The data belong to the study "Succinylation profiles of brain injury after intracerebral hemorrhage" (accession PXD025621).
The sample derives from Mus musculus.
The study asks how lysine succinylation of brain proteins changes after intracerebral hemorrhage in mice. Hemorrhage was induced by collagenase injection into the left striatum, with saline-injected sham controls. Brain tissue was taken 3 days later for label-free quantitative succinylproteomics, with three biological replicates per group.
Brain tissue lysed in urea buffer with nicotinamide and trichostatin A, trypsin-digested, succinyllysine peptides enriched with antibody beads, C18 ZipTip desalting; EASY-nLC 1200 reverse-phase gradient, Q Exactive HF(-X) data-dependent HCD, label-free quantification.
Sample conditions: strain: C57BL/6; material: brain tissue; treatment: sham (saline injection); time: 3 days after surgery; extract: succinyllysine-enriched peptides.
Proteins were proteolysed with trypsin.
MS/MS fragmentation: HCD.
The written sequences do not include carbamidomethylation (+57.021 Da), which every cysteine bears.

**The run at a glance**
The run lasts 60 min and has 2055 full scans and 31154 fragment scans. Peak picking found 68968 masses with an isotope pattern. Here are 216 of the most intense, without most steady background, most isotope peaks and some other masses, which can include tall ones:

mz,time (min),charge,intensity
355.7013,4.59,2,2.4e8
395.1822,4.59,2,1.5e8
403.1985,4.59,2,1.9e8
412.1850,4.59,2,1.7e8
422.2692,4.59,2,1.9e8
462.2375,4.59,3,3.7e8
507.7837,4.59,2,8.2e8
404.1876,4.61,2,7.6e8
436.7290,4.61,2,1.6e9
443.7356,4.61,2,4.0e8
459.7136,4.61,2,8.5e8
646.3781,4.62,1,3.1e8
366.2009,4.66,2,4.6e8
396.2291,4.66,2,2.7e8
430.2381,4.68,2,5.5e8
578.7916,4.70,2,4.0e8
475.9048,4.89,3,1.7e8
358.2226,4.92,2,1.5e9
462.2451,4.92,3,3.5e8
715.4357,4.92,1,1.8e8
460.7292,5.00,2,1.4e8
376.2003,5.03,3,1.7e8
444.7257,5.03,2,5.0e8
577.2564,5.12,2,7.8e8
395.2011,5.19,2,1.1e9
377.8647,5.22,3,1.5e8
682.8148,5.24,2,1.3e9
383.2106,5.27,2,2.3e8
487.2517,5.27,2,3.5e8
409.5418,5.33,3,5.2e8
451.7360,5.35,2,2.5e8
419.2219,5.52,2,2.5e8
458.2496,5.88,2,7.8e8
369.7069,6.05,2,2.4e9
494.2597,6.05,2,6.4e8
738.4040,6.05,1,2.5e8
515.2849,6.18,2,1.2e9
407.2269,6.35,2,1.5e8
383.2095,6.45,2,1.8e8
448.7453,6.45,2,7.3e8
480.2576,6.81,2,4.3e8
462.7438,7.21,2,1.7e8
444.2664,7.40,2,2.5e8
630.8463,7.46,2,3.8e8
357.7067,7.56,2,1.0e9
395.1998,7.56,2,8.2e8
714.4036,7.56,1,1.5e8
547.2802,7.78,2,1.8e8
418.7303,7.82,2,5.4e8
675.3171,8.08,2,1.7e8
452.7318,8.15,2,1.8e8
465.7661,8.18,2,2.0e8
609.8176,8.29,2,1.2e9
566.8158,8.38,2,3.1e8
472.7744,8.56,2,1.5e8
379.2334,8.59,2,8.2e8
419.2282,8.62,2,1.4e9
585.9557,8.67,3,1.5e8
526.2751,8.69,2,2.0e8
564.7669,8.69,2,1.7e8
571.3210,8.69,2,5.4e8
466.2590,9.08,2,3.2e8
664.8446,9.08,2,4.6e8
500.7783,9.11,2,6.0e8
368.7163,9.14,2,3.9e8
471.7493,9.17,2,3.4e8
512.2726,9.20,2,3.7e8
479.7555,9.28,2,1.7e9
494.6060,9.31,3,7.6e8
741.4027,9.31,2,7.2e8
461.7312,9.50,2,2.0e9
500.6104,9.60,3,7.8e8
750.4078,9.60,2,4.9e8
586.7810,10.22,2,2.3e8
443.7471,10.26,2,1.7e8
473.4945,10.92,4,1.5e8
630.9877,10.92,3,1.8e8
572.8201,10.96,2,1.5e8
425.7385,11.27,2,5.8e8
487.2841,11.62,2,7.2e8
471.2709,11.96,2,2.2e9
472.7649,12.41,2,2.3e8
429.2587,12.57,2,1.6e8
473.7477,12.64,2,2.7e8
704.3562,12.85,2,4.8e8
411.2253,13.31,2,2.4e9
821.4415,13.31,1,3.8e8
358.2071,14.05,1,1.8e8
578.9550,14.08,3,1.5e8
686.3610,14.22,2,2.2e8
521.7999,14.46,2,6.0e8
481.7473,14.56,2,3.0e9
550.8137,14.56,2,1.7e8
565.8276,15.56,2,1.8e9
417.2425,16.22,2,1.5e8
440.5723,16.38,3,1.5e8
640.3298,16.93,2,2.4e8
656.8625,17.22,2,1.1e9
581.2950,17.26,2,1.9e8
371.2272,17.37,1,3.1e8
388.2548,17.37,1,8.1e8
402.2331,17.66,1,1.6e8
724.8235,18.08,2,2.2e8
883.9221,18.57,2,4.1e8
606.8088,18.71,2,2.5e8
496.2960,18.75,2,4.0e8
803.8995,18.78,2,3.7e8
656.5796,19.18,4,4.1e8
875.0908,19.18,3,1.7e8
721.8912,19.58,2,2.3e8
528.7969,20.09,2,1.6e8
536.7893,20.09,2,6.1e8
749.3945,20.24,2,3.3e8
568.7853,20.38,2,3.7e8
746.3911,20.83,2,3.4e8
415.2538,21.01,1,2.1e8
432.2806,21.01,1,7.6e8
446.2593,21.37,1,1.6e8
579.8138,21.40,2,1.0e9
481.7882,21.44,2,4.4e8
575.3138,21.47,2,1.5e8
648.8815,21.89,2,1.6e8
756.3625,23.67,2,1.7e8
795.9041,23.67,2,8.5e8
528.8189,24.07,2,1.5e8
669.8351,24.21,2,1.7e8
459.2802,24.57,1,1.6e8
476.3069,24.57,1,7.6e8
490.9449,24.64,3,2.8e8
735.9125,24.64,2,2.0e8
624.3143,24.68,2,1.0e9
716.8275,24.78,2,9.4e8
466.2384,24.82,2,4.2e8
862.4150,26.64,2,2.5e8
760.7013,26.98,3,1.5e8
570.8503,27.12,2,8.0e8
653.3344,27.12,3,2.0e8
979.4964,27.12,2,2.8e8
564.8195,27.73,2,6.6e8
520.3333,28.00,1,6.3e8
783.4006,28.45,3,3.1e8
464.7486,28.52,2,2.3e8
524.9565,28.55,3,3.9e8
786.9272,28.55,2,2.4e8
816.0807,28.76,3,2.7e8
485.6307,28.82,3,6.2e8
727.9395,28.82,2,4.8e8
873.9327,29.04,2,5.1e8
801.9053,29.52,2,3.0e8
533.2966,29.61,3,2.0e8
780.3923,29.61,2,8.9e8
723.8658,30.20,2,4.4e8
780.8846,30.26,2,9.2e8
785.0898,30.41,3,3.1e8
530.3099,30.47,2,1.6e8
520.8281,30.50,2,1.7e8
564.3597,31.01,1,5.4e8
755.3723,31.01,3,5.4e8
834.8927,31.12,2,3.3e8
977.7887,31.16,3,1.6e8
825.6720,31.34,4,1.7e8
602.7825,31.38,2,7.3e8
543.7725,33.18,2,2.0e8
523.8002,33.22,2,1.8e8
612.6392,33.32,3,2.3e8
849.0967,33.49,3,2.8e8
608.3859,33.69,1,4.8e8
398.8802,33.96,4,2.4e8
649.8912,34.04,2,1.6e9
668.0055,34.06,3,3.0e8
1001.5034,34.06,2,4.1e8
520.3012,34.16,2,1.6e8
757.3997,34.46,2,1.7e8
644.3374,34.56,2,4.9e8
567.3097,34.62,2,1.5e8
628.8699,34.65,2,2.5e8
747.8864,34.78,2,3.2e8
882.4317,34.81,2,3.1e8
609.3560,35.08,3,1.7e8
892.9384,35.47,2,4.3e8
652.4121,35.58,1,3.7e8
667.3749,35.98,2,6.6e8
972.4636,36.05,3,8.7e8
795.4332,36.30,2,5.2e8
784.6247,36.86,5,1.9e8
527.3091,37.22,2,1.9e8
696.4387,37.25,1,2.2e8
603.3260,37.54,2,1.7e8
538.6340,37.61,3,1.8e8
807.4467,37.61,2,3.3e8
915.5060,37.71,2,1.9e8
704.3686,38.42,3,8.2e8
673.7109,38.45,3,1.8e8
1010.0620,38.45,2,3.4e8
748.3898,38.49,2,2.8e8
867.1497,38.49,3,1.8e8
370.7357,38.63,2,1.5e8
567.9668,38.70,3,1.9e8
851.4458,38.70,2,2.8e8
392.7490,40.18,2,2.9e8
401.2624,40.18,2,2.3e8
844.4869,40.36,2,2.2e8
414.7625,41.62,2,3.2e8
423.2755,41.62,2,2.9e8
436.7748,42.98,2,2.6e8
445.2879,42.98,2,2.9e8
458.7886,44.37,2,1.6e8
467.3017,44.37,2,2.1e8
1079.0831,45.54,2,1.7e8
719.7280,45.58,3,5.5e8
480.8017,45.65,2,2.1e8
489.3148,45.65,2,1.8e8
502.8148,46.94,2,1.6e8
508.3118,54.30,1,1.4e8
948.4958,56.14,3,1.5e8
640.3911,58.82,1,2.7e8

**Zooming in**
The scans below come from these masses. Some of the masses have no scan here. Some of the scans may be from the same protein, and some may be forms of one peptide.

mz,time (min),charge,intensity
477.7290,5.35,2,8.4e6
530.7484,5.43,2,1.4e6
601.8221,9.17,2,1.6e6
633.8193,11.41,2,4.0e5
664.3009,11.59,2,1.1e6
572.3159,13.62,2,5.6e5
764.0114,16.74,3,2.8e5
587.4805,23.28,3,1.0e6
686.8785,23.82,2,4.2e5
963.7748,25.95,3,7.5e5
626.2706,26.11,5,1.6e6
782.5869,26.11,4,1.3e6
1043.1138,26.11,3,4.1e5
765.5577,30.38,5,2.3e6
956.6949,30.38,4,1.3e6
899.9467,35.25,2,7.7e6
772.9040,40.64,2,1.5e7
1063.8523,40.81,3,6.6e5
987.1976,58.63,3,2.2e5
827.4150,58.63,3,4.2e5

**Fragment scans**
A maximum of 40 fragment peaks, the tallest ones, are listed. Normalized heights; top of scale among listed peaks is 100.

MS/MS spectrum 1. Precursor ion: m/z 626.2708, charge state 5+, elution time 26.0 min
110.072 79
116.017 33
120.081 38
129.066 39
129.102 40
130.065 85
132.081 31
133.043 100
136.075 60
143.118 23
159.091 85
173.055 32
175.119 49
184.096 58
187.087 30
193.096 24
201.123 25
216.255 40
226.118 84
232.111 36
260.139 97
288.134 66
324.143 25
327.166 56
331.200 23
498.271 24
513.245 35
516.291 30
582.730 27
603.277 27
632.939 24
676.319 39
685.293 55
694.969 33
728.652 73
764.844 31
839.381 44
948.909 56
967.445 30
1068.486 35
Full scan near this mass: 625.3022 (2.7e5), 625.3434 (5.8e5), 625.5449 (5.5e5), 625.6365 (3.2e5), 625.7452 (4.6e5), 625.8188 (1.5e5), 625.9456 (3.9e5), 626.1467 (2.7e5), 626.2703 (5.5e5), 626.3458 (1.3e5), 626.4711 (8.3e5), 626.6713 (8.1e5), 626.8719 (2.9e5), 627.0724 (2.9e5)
Peptide call: PQTWGDCVTWACHHWHTQYCNNIR [0.99]
Protein: Ubiquitin-like modifier-activating enzyme 1 (Uba1, Q02053)
Peak assignments: immonium H 110.072; immonium C(cam) 133.043; immonium Y 136.075; immonium W 159.091; int. GD 173.055; y1 175.119; int. VT 201.123; b2 226.118; int. TW-CO 260.139; int. TW 288.134; int. HW 324.143; b3 327.166; b4 513.245; y4 516.291; y9²⁺ 603.277; y14³⁺ 632.939; y5 676.319; b6 685.293; y15³⁺ 694.969; y16³⁺ 728.652; y11²⁺ 764.844; y6 839.381; y14²⁺ 948.909; y7 967.445; y8 1068.486

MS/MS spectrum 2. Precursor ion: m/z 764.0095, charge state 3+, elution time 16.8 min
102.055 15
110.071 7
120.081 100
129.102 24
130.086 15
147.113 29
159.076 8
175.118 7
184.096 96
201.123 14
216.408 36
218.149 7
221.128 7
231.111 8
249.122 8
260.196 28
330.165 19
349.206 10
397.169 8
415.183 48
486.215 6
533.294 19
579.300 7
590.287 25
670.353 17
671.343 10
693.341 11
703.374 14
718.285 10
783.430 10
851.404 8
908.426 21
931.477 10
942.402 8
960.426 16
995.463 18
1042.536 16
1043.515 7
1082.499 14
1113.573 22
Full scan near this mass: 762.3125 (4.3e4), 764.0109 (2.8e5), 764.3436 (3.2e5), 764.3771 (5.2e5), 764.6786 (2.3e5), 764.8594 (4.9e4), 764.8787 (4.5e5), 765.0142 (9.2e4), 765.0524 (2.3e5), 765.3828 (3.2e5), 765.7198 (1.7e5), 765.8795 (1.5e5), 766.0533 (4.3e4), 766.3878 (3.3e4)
Peptide call: TK(succ)SEN(deam)GLEFTSSGSANTETTK [0.40]
Protein: Non-selective voltage-gated ion channel VDAC1 (Vdac1, Q60932), if the peptide is right
Peak assignments: immonium E 102.055; immonium F 120.081; y1-H2O 129.102; y1-NH3 130.086; y1 147.113; b2 330.165; y3 349.206; int. EN(deam)GL 415.183; y5 579.300; y6 693.341; b6 718.285; y8 851.404; y9 908.426; b8-H2O 942.402; b8 960.426; y10 995.463; y11 1082.499

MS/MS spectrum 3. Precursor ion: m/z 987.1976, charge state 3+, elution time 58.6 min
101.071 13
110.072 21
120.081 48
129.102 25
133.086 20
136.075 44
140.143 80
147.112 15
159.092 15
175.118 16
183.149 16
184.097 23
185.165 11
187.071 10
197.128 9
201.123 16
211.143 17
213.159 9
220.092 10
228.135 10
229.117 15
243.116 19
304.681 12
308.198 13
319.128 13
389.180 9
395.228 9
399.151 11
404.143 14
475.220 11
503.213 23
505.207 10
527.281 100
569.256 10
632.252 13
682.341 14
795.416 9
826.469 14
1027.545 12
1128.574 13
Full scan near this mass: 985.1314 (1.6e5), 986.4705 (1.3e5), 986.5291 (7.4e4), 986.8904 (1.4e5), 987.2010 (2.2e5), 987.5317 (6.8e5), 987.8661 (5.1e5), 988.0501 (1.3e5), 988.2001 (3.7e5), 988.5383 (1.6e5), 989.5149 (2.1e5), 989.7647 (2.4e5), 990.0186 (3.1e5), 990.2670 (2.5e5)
Peptide call: TGPLVEDFLSSFQVVVLTNSPLEAQLR [0.30]
Protein: Ubiquitin-like modifier-activating enzyme 1 (Uba1, Q02053), if the peptide is right
Peak assignments: immonium Q 101.071; immonium F 120.081; y1 175.118; a3 228.135; y7 826.469; y9 1027.545; b11-H2O 1128.574

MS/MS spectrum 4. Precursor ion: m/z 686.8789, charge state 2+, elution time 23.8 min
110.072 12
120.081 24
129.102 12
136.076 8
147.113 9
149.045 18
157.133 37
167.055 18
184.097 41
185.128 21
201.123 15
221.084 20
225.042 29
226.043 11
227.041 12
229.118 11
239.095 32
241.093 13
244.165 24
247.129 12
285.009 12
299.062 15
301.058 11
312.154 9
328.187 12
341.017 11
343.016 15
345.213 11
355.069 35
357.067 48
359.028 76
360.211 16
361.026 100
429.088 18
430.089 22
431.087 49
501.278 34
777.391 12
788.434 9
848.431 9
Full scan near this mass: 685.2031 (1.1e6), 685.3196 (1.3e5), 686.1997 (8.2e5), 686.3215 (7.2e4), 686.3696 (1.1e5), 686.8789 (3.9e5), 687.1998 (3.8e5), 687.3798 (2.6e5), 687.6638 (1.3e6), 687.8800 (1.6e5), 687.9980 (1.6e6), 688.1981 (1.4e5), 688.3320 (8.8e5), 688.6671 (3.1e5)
Peptide call: AIATK(succ)CGILTPK [0.90]
Protein: Plasma membrane calcium-transporting ATPase 4 (Atp2b4, Q6Q477)
Peak assignments: y1-H2O 129.102; y1 147.113; a2 157.133; b2 185.128; y2 244.165; y3-NH3 328.187; y3 345.213; y7 788.434

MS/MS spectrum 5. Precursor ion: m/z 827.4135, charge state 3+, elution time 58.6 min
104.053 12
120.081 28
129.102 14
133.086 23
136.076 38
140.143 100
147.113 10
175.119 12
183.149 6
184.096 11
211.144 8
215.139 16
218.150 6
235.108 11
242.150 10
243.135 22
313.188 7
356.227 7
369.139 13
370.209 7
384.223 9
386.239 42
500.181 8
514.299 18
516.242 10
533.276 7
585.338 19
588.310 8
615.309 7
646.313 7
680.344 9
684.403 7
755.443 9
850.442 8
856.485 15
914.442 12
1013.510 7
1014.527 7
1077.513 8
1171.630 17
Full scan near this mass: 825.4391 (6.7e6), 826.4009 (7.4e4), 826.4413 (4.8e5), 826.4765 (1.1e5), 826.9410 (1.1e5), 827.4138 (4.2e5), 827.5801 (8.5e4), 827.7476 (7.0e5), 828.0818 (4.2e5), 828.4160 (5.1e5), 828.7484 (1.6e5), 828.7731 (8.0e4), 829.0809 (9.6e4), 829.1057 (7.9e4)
Peptide call: LEITMLSQGVSMLYSFFM(ox)PAAK [0.90]
Protein: Ubiquitin-like modifier-activating enzyme 1 (Uba1, Q02053)
Peak assignments: immonium M 104.053; immonium F 120.081; y1-H2O 129.102; immonium Y 136.076; y1 147.113; a2 215.139; y2 218.150; b2 243.135; y4 386.239; y5-NH3 516.242; y5 533.276; b5 588.310; y6 680.344; y8-CH4SO 850.442; y8 914.442; y9-CH4SO 1013.510; y9 1077.513

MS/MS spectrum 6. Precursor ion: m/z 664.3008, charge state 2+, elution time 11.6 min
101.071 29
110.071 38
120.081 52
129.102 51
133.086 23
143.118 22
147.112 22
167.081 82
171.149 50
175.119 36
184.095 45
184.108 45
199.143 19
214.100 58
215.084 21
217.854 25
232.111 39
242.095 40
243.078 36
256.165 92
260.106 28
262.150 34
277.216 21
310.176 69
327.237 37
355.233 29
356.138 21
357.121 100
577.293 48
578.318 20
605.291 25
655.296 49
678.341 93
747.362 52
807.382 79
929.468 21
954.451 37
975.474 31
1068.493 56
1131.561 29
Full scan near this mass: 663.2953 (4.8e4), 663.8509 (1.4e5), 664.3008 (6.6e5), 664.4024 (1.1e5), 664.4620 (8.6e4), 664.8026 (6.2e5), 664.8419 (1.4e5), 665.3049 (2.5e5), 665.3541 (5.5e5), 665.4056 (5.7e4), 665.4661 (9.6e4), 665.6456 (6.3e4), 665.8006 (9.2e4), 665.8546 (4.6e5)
Peptide call: QMNFETSK(succ)SR [0.90]
Protein: Non-selective voltage-gated ion channel VDAC1 (Vdac1, Q60932)
Peak assignments: a1 101.071; immonium F 120.081; y1 175.119; a2 232.111; b2-H2O 242.095; b2-NH3 243.078; b2 260.106; y2 262.150; b3-H2O 356.138; b3-NH3 357.121; y4 577.293; parent-H2O²⁺ 655.296; y5 678.341; y6 807.382; y7 954.451; y8 1068.493

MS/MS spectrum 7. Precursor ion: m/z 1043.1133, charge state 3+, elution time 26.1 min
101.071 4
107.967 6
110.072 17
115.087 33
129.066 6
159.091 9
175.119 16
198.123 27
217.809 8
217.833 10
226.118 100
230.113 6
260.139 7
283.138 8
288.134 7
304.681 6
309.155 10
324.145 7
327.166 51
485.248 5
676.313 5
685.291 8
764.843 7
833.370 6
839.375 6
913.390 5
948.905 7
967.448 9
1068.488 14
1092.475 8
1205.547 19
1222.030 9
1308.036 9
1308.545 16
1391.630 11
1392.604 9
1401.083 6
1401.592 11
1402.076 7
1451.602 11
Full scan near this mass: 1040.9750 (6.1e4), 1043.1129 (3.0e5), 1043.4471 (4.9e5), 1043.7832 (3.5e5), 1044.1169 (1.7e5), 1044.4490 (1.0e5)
Same neutral mass as scan 1, at another charge and at about the same time. The peaks in common include scan 1's b6, y1, y5, y6, y7, y8, y11²⁺ and y14²⁺.
Peptide call: PQTWGDCVTWACHHWHTQYCNNIR [0.99]
Protein: Ubiquitin-like modifier-activating enzyme 1 (Uba1, Q02053)
Peak assignments: immonium Q 101.071; immonium H 110.072; immonium W 159.091; y1 175.119; a2 198.123; b2 226.118; int. QT 230.113; int. TW-CO 260.139; int. TW 288.134; b3-H2O 309.155; int. HW 324.145; b3 327.166; y5 676.313; b6 685.291; y11²⁺ 764.843; y12²⁺ 833.370; y6 839.375; y13²⁺ 913.390; y14²⁺ 948.905; y7 967.448; y8 1068.488; y16²⁺ 1092.475; y9 1205.547; y18²⁺ 1222.030; y20²⁺ 1308.036; y20²⁺ 13C 1308.545; y10 1391.630; y21²⁺ 1401.083; y21²⁺ 13C 1401.592; y22²⁺ 1451.602

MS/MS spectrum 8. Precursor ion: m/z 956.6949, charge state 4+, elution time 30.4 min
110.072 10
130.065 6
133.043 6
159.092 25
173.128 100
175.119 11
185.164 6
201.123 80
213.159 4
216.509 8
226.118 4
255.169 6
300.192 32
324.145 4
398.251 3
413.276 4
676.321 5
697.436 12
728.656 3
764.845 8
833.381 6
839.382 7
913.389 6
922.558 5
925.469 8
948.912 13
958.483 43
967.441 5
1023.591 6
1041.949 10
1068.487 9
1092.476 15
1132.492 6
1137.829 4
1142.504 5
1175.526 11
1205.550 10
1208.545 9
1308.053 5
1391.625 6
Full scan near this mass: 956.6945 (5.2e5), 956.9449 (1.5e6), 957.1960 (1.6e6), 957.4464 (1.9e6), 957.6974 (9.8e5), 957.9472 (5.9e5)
Relative to scan 7, the neutral mass is about 696.43 Da heavier. Recurring here: that scan's y9, y10, y11²⁺, y12²⁺, y13²⁺, y14²⁺, y16²⁺ and y20²⁺. Shifted by that mass: scan 7's b2 to 922.558 (b8 here), b3 to 1023.591 (b9 here).
Peptide call: SLVLQRPQTWGDCVTWACHHWHTQYCNNIR [0.99]
Protein: Ubiquitin-like modifier-activating enzyme 1 (Uba1, Q02053)
Peak assignments: immonium H 110.072; immonium C(cam) 133.043; immonium W 159.092; a2 173.128; y1 175.119; int. LV-CO 185.164; b2 201.123; int. LV 213.159; int. PQ 226.118; b3 300.192; int. HW 324.145; int. LQR 398.251; b4 413.276; y5 676.321; b6 697.436; y16³⁺ 728.656; y11²⁺ 764.845; y12²⁺ 833.381; y6 839.382; y13²⁺ 913.389; b8 922.558; y14²⁺ 948.912; y7 967.441; b9 1023.591; y15²⁺ 1041.949; y8 1068.487; y16²⁺ 1092.476; y26³⁺ 1137.829; y27³⁺ 1175.526; y9 1205.550; y28³⁺ 1208.545; y20²⁺ 1308.053; y10 1391.625

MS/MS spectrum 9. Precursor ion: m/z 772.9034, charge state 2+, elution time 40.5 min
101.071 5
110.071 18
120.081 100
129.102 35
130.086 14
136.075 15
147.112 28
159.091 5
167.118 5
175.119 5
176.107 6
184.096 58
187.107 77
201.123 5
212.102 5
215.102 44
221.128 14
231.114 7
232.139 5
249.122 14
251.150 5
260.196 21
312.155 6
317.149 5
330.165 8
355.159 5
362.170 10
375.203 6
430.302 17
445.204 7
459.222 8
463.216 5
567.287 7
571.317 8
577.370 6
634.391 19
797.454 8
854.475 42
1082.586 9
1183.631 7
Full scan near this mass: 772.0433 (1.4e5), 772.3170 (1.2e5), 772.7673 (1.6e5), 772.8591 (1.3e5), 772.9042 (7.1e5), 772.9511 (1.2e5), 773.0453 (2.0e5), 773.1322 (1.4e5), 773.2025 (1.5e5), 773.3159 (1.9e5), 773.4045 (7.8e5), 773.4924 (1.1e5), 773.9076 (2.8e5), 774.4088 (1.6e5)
Peptide call: DVFTK(succ)GYGFGLIK [0.99]
Protein: Non-selective voltage-gated ion channel VDAC1 (Vdac1, Q60932)
Peak assignments: immonium F 120.081; y1-H2O 129.102; y1-NH3 130.086; immonium Y 136.075; y1 147.112; a2 187.107; b2 215.102; int. FT-CO 221.128; int. FT-H2O 231.114; int. FT 249.122; y2 260.196; int. TK(succ)-H2O 312.155; int. TK(succ) 330.165; b3 362.170; int. GFGL 375.203; y4 430.302; b4-H2O 445.204; b4 463.216; y5 577.370; y6 634.391; y7 797.454; y8 854.475; y9 1082.586; y10 1183.631

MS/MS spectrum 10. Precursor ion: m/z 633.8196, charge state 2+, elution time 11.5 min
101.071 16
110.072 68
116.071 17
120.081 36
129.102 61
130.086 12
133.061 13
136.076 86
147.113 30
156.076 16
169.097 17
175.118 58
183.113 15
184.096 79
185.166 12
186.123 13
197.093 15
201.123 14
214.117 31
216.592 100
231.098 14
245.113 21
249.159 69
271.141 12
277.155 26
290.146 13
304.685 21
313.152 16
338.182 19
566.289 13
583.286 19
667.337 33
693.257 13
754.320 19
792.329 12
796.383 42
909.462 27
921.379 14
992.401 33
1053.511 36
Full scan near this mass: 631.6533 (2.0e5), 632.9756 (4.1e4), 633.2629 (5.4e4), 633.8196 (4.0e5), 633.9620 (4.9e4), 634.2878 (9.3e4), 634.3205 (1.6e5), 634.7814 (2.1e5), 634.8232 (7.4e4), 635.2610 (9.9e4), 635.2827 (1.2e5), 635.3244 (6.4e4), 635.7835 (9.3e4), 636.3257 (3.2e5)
Peptide call: VNGSLETK(succ)YR [0.99]
Protein: Non-selective voltage-gated ion channel VDAC1 (Vdac1, Q60932)
Peak assignments: immonium Y 136.076; y1 175.118; a2 186.123; b2-NH3 197.093; b2 214.117; b3 271.141; y2 338.182; y3 566.289; y4 667.337; y5 796.383; y6 909.462; y8 1053.511

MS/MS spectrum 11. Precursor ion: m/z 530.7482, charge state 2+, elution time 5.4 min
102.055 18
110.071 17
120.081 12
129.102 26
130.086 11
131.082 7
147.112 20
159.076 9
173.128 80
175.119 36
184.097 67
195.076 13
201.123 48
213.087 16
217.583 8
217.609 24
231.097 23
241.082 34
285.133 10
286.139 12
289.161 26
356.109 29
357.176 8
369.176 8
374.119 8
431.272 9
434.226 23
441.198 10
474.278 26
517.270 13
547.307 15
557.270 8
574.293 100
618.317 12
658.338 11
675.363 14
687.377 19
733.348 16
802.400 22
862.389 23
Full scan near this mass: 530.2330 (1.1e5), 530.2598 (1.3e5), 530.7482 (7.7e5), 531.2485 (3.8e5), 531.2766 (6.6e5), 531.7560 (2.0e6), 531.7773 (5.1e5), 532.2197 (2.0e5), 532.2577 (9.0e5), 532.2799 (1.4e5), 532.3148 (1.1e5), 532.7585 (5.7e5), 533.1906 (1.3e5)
Peptide call: EEDIGK(succ)NR [0.99]
Protein: Ubiquitin-like modifier-activating enzyme 1 (Uba1, Q02053) (or a close relative)
Peak assignments: a1 102.055; y1 175.119; a2 231.097; b2-H2O 241.082; int. DIG 286.139; y2 289.161; b3-H2O 356.109; b3 374.119; y3 517.270; y4-NH3 557.270; y4 574.293; y5 687.377; y6 802.400

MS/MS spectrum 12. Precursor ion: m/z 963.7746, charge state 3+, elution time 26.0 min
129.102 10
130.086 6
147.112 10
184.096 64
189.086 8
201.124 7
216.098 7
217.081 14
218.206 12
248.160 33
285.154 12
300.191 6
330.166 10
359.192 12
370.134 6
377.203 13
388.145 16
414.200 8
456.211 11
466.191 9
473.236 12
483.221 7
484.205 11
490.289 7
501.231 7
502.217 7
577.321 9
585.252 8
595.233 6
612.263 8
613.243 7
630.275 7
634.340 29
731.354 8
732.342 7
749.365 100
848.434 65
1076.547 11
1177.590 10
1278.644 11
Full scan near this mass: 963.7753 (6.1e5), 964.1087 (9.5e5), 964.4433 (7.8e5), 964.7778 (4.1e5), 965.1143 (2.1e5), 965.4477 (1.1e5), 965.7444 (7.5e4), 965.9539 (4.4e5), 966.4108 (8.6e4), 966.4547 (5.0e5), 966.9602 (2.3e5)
Peptide call: SENGLEFTSSGSANTETTK(succ)VN(deam)GSLETK [0.40]
Protein: Non-selective voltage-gated ion channel VDAC1 (Vdac1, Q60932), if the peptide is right
Peak assignments: y1-H2O 129.102; y1-NH3 130.086; y1 147.112; a2 189.086; int. SL 201.124; int. NT 216.098; b2 217.081; y2 248.160; int. NGL 285.154; int. TK(succ) 330.166; y3-H2O 359.192; b4-H2O 370.134; y3 377.203; b4 388.145; int. ENGL 414.200; a5 473.236; b5-H2O 483.221; b5-NH3 484.205; y4 490.289; b5 501.231; y5 577.321; b6-H2O 612.263; b6-NH3 613.243; b6 630.275; y6 634.340; y7-H2O 731.354; y7-NH3 732.342; y7 749.365; y8 848.434; y9 1076.547; y10 1177.590; y11 1278.644

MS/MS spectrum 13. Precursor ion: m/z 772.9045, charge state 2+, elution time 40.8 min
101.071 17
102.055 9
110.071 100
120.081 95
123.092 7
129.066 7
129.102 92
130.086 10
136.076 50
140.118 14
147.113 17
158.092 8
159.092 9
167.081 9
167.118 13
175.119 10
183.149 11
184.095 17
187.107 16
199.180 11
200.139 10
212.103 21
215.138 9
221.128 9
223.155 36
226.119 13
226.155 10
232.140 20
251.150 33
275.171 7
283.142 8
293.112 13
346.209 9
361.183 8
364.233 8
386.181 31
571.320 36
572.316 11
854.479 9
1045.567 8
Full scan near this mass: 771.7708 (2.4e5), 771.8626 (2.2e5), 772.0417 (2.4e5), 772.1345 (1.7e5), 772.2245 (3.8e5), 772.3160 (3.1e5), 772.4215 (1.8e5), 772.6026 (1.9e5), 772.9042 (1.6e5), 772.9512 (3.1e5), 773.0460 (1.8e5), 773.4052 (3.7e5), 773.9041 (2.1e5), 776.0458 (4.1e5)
Peptide call: DVFTK(succ)GYGFGLIK [0.60]
Protein: Non-selective voltage-gated ion channel VDAC1 (Vdac1, Q60932), if the peptide is right
Peak assignments: immonium F 120.081; y1-H2O 129.102; y1-NH3 130.086; immonium Y 136.076; y1 147.113; a2 187.107; y8 854.479

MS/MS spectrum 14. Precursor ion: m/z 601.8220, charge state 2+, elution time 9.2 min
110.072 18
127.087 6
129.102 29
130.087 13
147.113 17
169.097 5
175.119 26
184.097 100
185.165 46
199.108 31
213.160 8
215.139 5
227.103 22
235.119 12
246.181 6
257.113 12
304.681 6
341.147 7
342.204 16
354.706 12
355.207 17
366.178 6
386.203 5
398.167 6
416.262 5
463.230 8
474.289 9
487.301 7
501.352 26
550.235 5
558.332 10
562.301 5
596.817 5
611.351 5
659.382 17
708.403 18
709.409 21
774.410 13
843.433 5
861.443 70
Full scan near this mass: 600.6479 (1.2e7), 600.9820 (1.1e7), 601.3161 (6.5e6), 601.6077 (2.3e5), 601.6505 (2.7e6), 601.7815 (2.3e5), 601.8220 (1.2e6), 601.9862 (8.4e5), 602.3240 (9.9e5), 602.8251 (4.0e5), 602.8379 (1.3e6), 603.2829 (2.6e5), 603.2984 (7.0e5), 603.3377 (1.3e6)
Peptide call: LK(succ)SDTAAAAVR [0.99]
Protein: Ubiquitin-like modifier-activating enzyme 1 (Uba1, Q02053)
Peak assignments: y1 175.119; b2 342.204; y4 416.262; y5 487.301; y6 558.332; y7 659.382; y8 774.410; y9-H2O 843.433; y9 861.443

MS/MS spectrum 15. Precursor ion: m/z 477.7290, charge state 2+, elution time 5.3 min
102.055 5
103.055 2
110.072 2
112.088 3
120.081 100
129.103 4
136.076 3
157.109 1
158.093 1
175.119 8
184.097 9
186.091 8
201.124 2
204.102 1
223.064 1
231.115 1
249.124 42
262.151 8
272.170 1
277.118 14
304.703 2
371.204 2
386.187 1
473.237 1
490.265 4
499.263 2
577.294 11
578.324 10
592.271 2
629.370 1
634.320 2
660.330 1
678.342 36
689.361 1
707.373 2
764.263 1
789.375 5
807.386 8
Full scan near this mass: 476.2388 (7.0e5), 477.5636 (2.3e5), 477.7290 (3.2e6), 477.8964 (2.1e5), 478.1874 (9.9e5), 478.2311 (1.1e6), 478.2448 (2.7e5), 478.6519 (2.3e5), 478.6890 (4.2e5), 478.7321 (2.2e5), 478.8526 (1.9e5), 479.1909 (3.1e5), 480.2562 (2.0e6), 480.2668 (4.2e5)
Relative to scan 6, the neutral mass is about 373.14 Da lighter. Recurring here: scan 6's y1, y2, y4, y5 and y6.
Peptide call: FETSK(succ)SR [0.90]
Protein: Non-selective voltage-gated ion channel VDAC1 (Vdac1, Q60932)
Peak assignments: immonium E 102.055; immonium R-NH3 112.088; immonium F 120.081; y1-H2O 157.109; y1-NH3 158.093; y1 175.119; a2 249.124; y2 262.151; b2 277.118; y3-NH3 473.237; y3 490.265; y4 577.294; y5-H2O 660.330; y5 678.342; y6-H2O 789.375; y6 807.386

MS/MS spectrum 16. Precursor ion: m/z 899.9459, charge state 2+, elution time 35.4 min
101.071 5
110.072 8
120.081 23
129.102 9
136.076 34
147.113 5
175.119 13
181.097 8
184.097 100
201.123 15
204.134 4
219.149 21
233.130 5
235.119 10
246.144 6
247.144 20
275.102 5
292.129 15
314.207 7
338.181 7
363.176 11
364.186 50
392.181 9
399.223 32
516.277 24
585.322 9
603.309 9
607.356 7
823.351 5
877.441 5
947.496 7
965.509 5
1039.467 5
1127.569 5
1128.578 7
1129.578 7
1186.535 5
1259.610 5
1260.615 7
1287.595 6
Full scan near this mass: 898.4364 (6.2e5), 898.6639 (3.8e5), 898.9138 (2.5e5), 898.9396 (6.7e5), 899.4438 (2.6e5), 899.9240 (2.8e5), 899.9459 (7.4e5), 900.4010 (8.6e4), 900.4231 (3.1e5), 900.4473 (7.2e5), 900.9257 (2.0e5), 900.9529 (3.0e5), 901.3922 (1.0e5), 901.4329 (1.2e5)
Peptide call: GLK(succ)LTFDSSFSPNTGK [0.99]
Protein: Non-selective voltage-gated ion channel VDAC1 (Vdac1, Q60932)
Peak assignments: immonium F 120.081; y1-H2O 129.102; y1 147.113; y2 204.134; b3 399.223; y5 516.277; y6 603.309; y10 1039.467; y11 1186.535

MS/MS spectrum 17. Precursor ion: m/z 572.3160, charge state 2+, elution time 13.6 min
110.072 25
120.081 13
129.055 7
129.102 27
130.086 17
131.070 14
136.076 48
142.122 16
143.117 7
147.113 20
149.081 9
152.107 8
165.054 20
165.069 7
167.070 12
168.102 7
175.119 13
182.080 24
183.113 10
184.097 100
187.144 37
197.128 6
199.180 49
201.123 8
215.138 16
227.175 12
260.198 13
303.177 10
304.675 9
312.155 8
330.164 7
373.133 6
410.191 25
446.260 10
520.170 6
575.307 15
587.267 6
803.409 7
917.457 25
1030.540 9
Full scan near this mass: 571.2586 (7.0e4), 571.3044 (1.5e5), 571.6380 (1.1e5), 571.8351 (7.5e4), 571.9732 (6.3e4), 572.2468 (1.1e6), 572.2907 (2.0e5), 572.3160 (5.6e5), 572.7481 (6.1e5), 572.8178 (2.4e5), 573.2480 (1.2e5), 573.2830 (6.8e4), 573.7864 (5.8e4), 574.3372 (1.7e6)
Peptide call: ILNK(succ)EGEIK [0.99]
Protein: Plasma membrane calcium-transporting ATPase 4 (Atp2b4, Q6Q477)
Peak assignments: y1-H2O 129.102; y1-NH3 130.086; y1 147.113; a2 199.180; b2 227.175; y2 260.198; y4 446.260; y5 575.307; y6 803.409; y7 917.457; y8 1030.540

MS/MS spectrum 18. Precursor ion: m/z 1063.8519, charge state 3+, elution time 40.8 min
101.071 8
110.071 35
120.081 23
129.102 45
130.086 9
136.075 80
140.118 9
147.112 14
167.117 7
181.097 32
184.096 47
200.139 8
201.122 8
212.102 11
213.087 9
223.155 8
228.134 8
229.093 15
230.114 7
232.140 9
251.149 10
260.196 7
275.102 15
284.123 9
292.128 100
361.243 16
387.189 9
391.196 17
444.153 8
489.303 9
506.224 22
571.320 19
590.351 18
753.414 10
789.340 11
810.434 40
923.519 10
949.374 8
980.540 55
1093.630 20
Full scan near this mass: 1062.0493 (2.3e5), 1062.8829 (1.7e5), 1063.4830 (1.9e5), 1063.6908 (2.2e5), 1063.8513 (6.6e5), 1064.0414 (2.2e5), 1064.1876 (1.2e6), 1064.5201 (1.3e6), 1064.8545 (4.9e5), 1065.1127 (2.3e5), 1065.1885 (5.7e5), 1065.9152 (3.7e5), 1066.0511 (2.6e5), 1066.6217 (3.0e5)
Peptide call: YQVDPDACFSAK(succ)VNNSSLIGLGYTQTLK [0.90]
Protein: Non-selective voltage-gated ion channel VDAC1 (Vdac1, Q60932)
Peak assignments: immonium Q 101.071; immonium F 120.081; y1-H2O 129.102; y1-NH3 130.086; immonium Y 136.075; y1 147.112; int. QV-CO 200.139; int. SL 201.122; int. TQ-H2O 212.102; int. DP 213.087; int. QV 228.134; int. NN 229.093; int. TQ 230.114; y2 260.196; b2-NH3 275.102; int. PDA 284.123; b2 292.128; y3 361.243; int. SAK(succ) 387.189; b3 391.196; int. PDAC 444.153; y4 489.303; b4 506.224; y5 590.351; y6 753.414; b7 789.340; y7 810.434; y8 923.519; b8 949.374; y9 980.540; y10 1093.630

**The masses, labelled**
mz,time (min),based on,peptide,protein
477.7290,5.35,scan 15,FETSK(succ)SR,Vdac1
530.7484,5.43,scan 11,EEDIGK(succ)NR,Uba1 (or a close relative)
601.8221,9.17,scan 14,LK(succ)SDTAAAAVR,Uba1
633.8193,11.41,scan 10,VNGSLETK(succ)YR,Vdac1
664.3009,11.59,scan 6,QMNFETSK(succ)SR,Vdac1
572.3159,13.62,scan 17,ILNK(succ)EGEIK,Atp2b4
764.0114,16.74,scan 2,TK(succ)SEN(deam)GLEFTSSGSANTETTK (only a guess),"Vdac1, if the peptide is right"
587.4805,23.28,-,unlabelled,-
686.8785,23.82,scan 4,AIATK(succ)CGILTPK,Atp2b4
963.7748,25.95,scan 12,SENGLEFTSSGSANTETTK(succ)VN(deam)GSLETK (only a guess),"Vdac1, if the peptide is right"
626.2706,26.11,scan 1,PQTWGDCVTWACHHWHTQYCNNIR,Uba1
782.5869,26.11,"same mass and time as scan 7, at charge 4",PQTWGDCVTWACHHWHTQYCNNIR,Uba1
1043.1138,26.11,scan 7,PQTWGDCVTWACHHWHTQYCNNIR,Uba1
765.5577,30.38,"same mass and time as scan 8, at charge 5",SLVLQRPQTWGDCVTWACHHWHTQYCNNIR,Uba1
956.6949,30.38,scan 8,SLVLQRPQTWGDCVTWACHHWHTQYCNNIR,Uba1
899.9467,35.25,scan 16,GLK(succ)LTFDSSFSPNTGK,Vdac1
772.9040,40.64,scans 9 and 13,DVFTK(succ)GYGFGLIK,Vdac1
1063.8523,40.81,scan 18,YQVDPDACFSAK(succ)VNNSSLIGLGYTQTLK,Vdac1
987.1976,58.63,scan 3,TGPLVEDFLSSFQVVVLTNSPLEAQLR (only a guess),"Uba1, if the peptide is right"
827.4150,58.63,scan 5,LEITMLSQGVSMLYSFFM(ox)PAAK,Uba1

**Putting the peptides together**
- Scans 1, 5, 7, 8, 11 and 14: 5 peptides of Ubiquitin-like modifier-activating enzyme 1 (Uba1, Q02053). These scans cover residues 120-127, 527-537, 694-723 and 985-1006 of its 1058 residues. 1 of the peptides could also come from a close relative. Scan 3 may belong here too.
- Scans 4 and 17: 2 peptides of Plasma membrane calcium-transporting ATPase 4 (Atp2b4, Q6Q477). These scans cover residues 605-613 and 706-717 of its 1205 residues.
- Scans 6, 9, 10, 15, 16 and 18: 6 peptides of Non-selective voltage-gated ion channel VDAC1 (Vdac1, Q60932). These scans cover residues 29-41, 67-76, 107-122, 167-176 and 238-265 of its 296 residues. Scans 2, 12 and 13 may belong here too.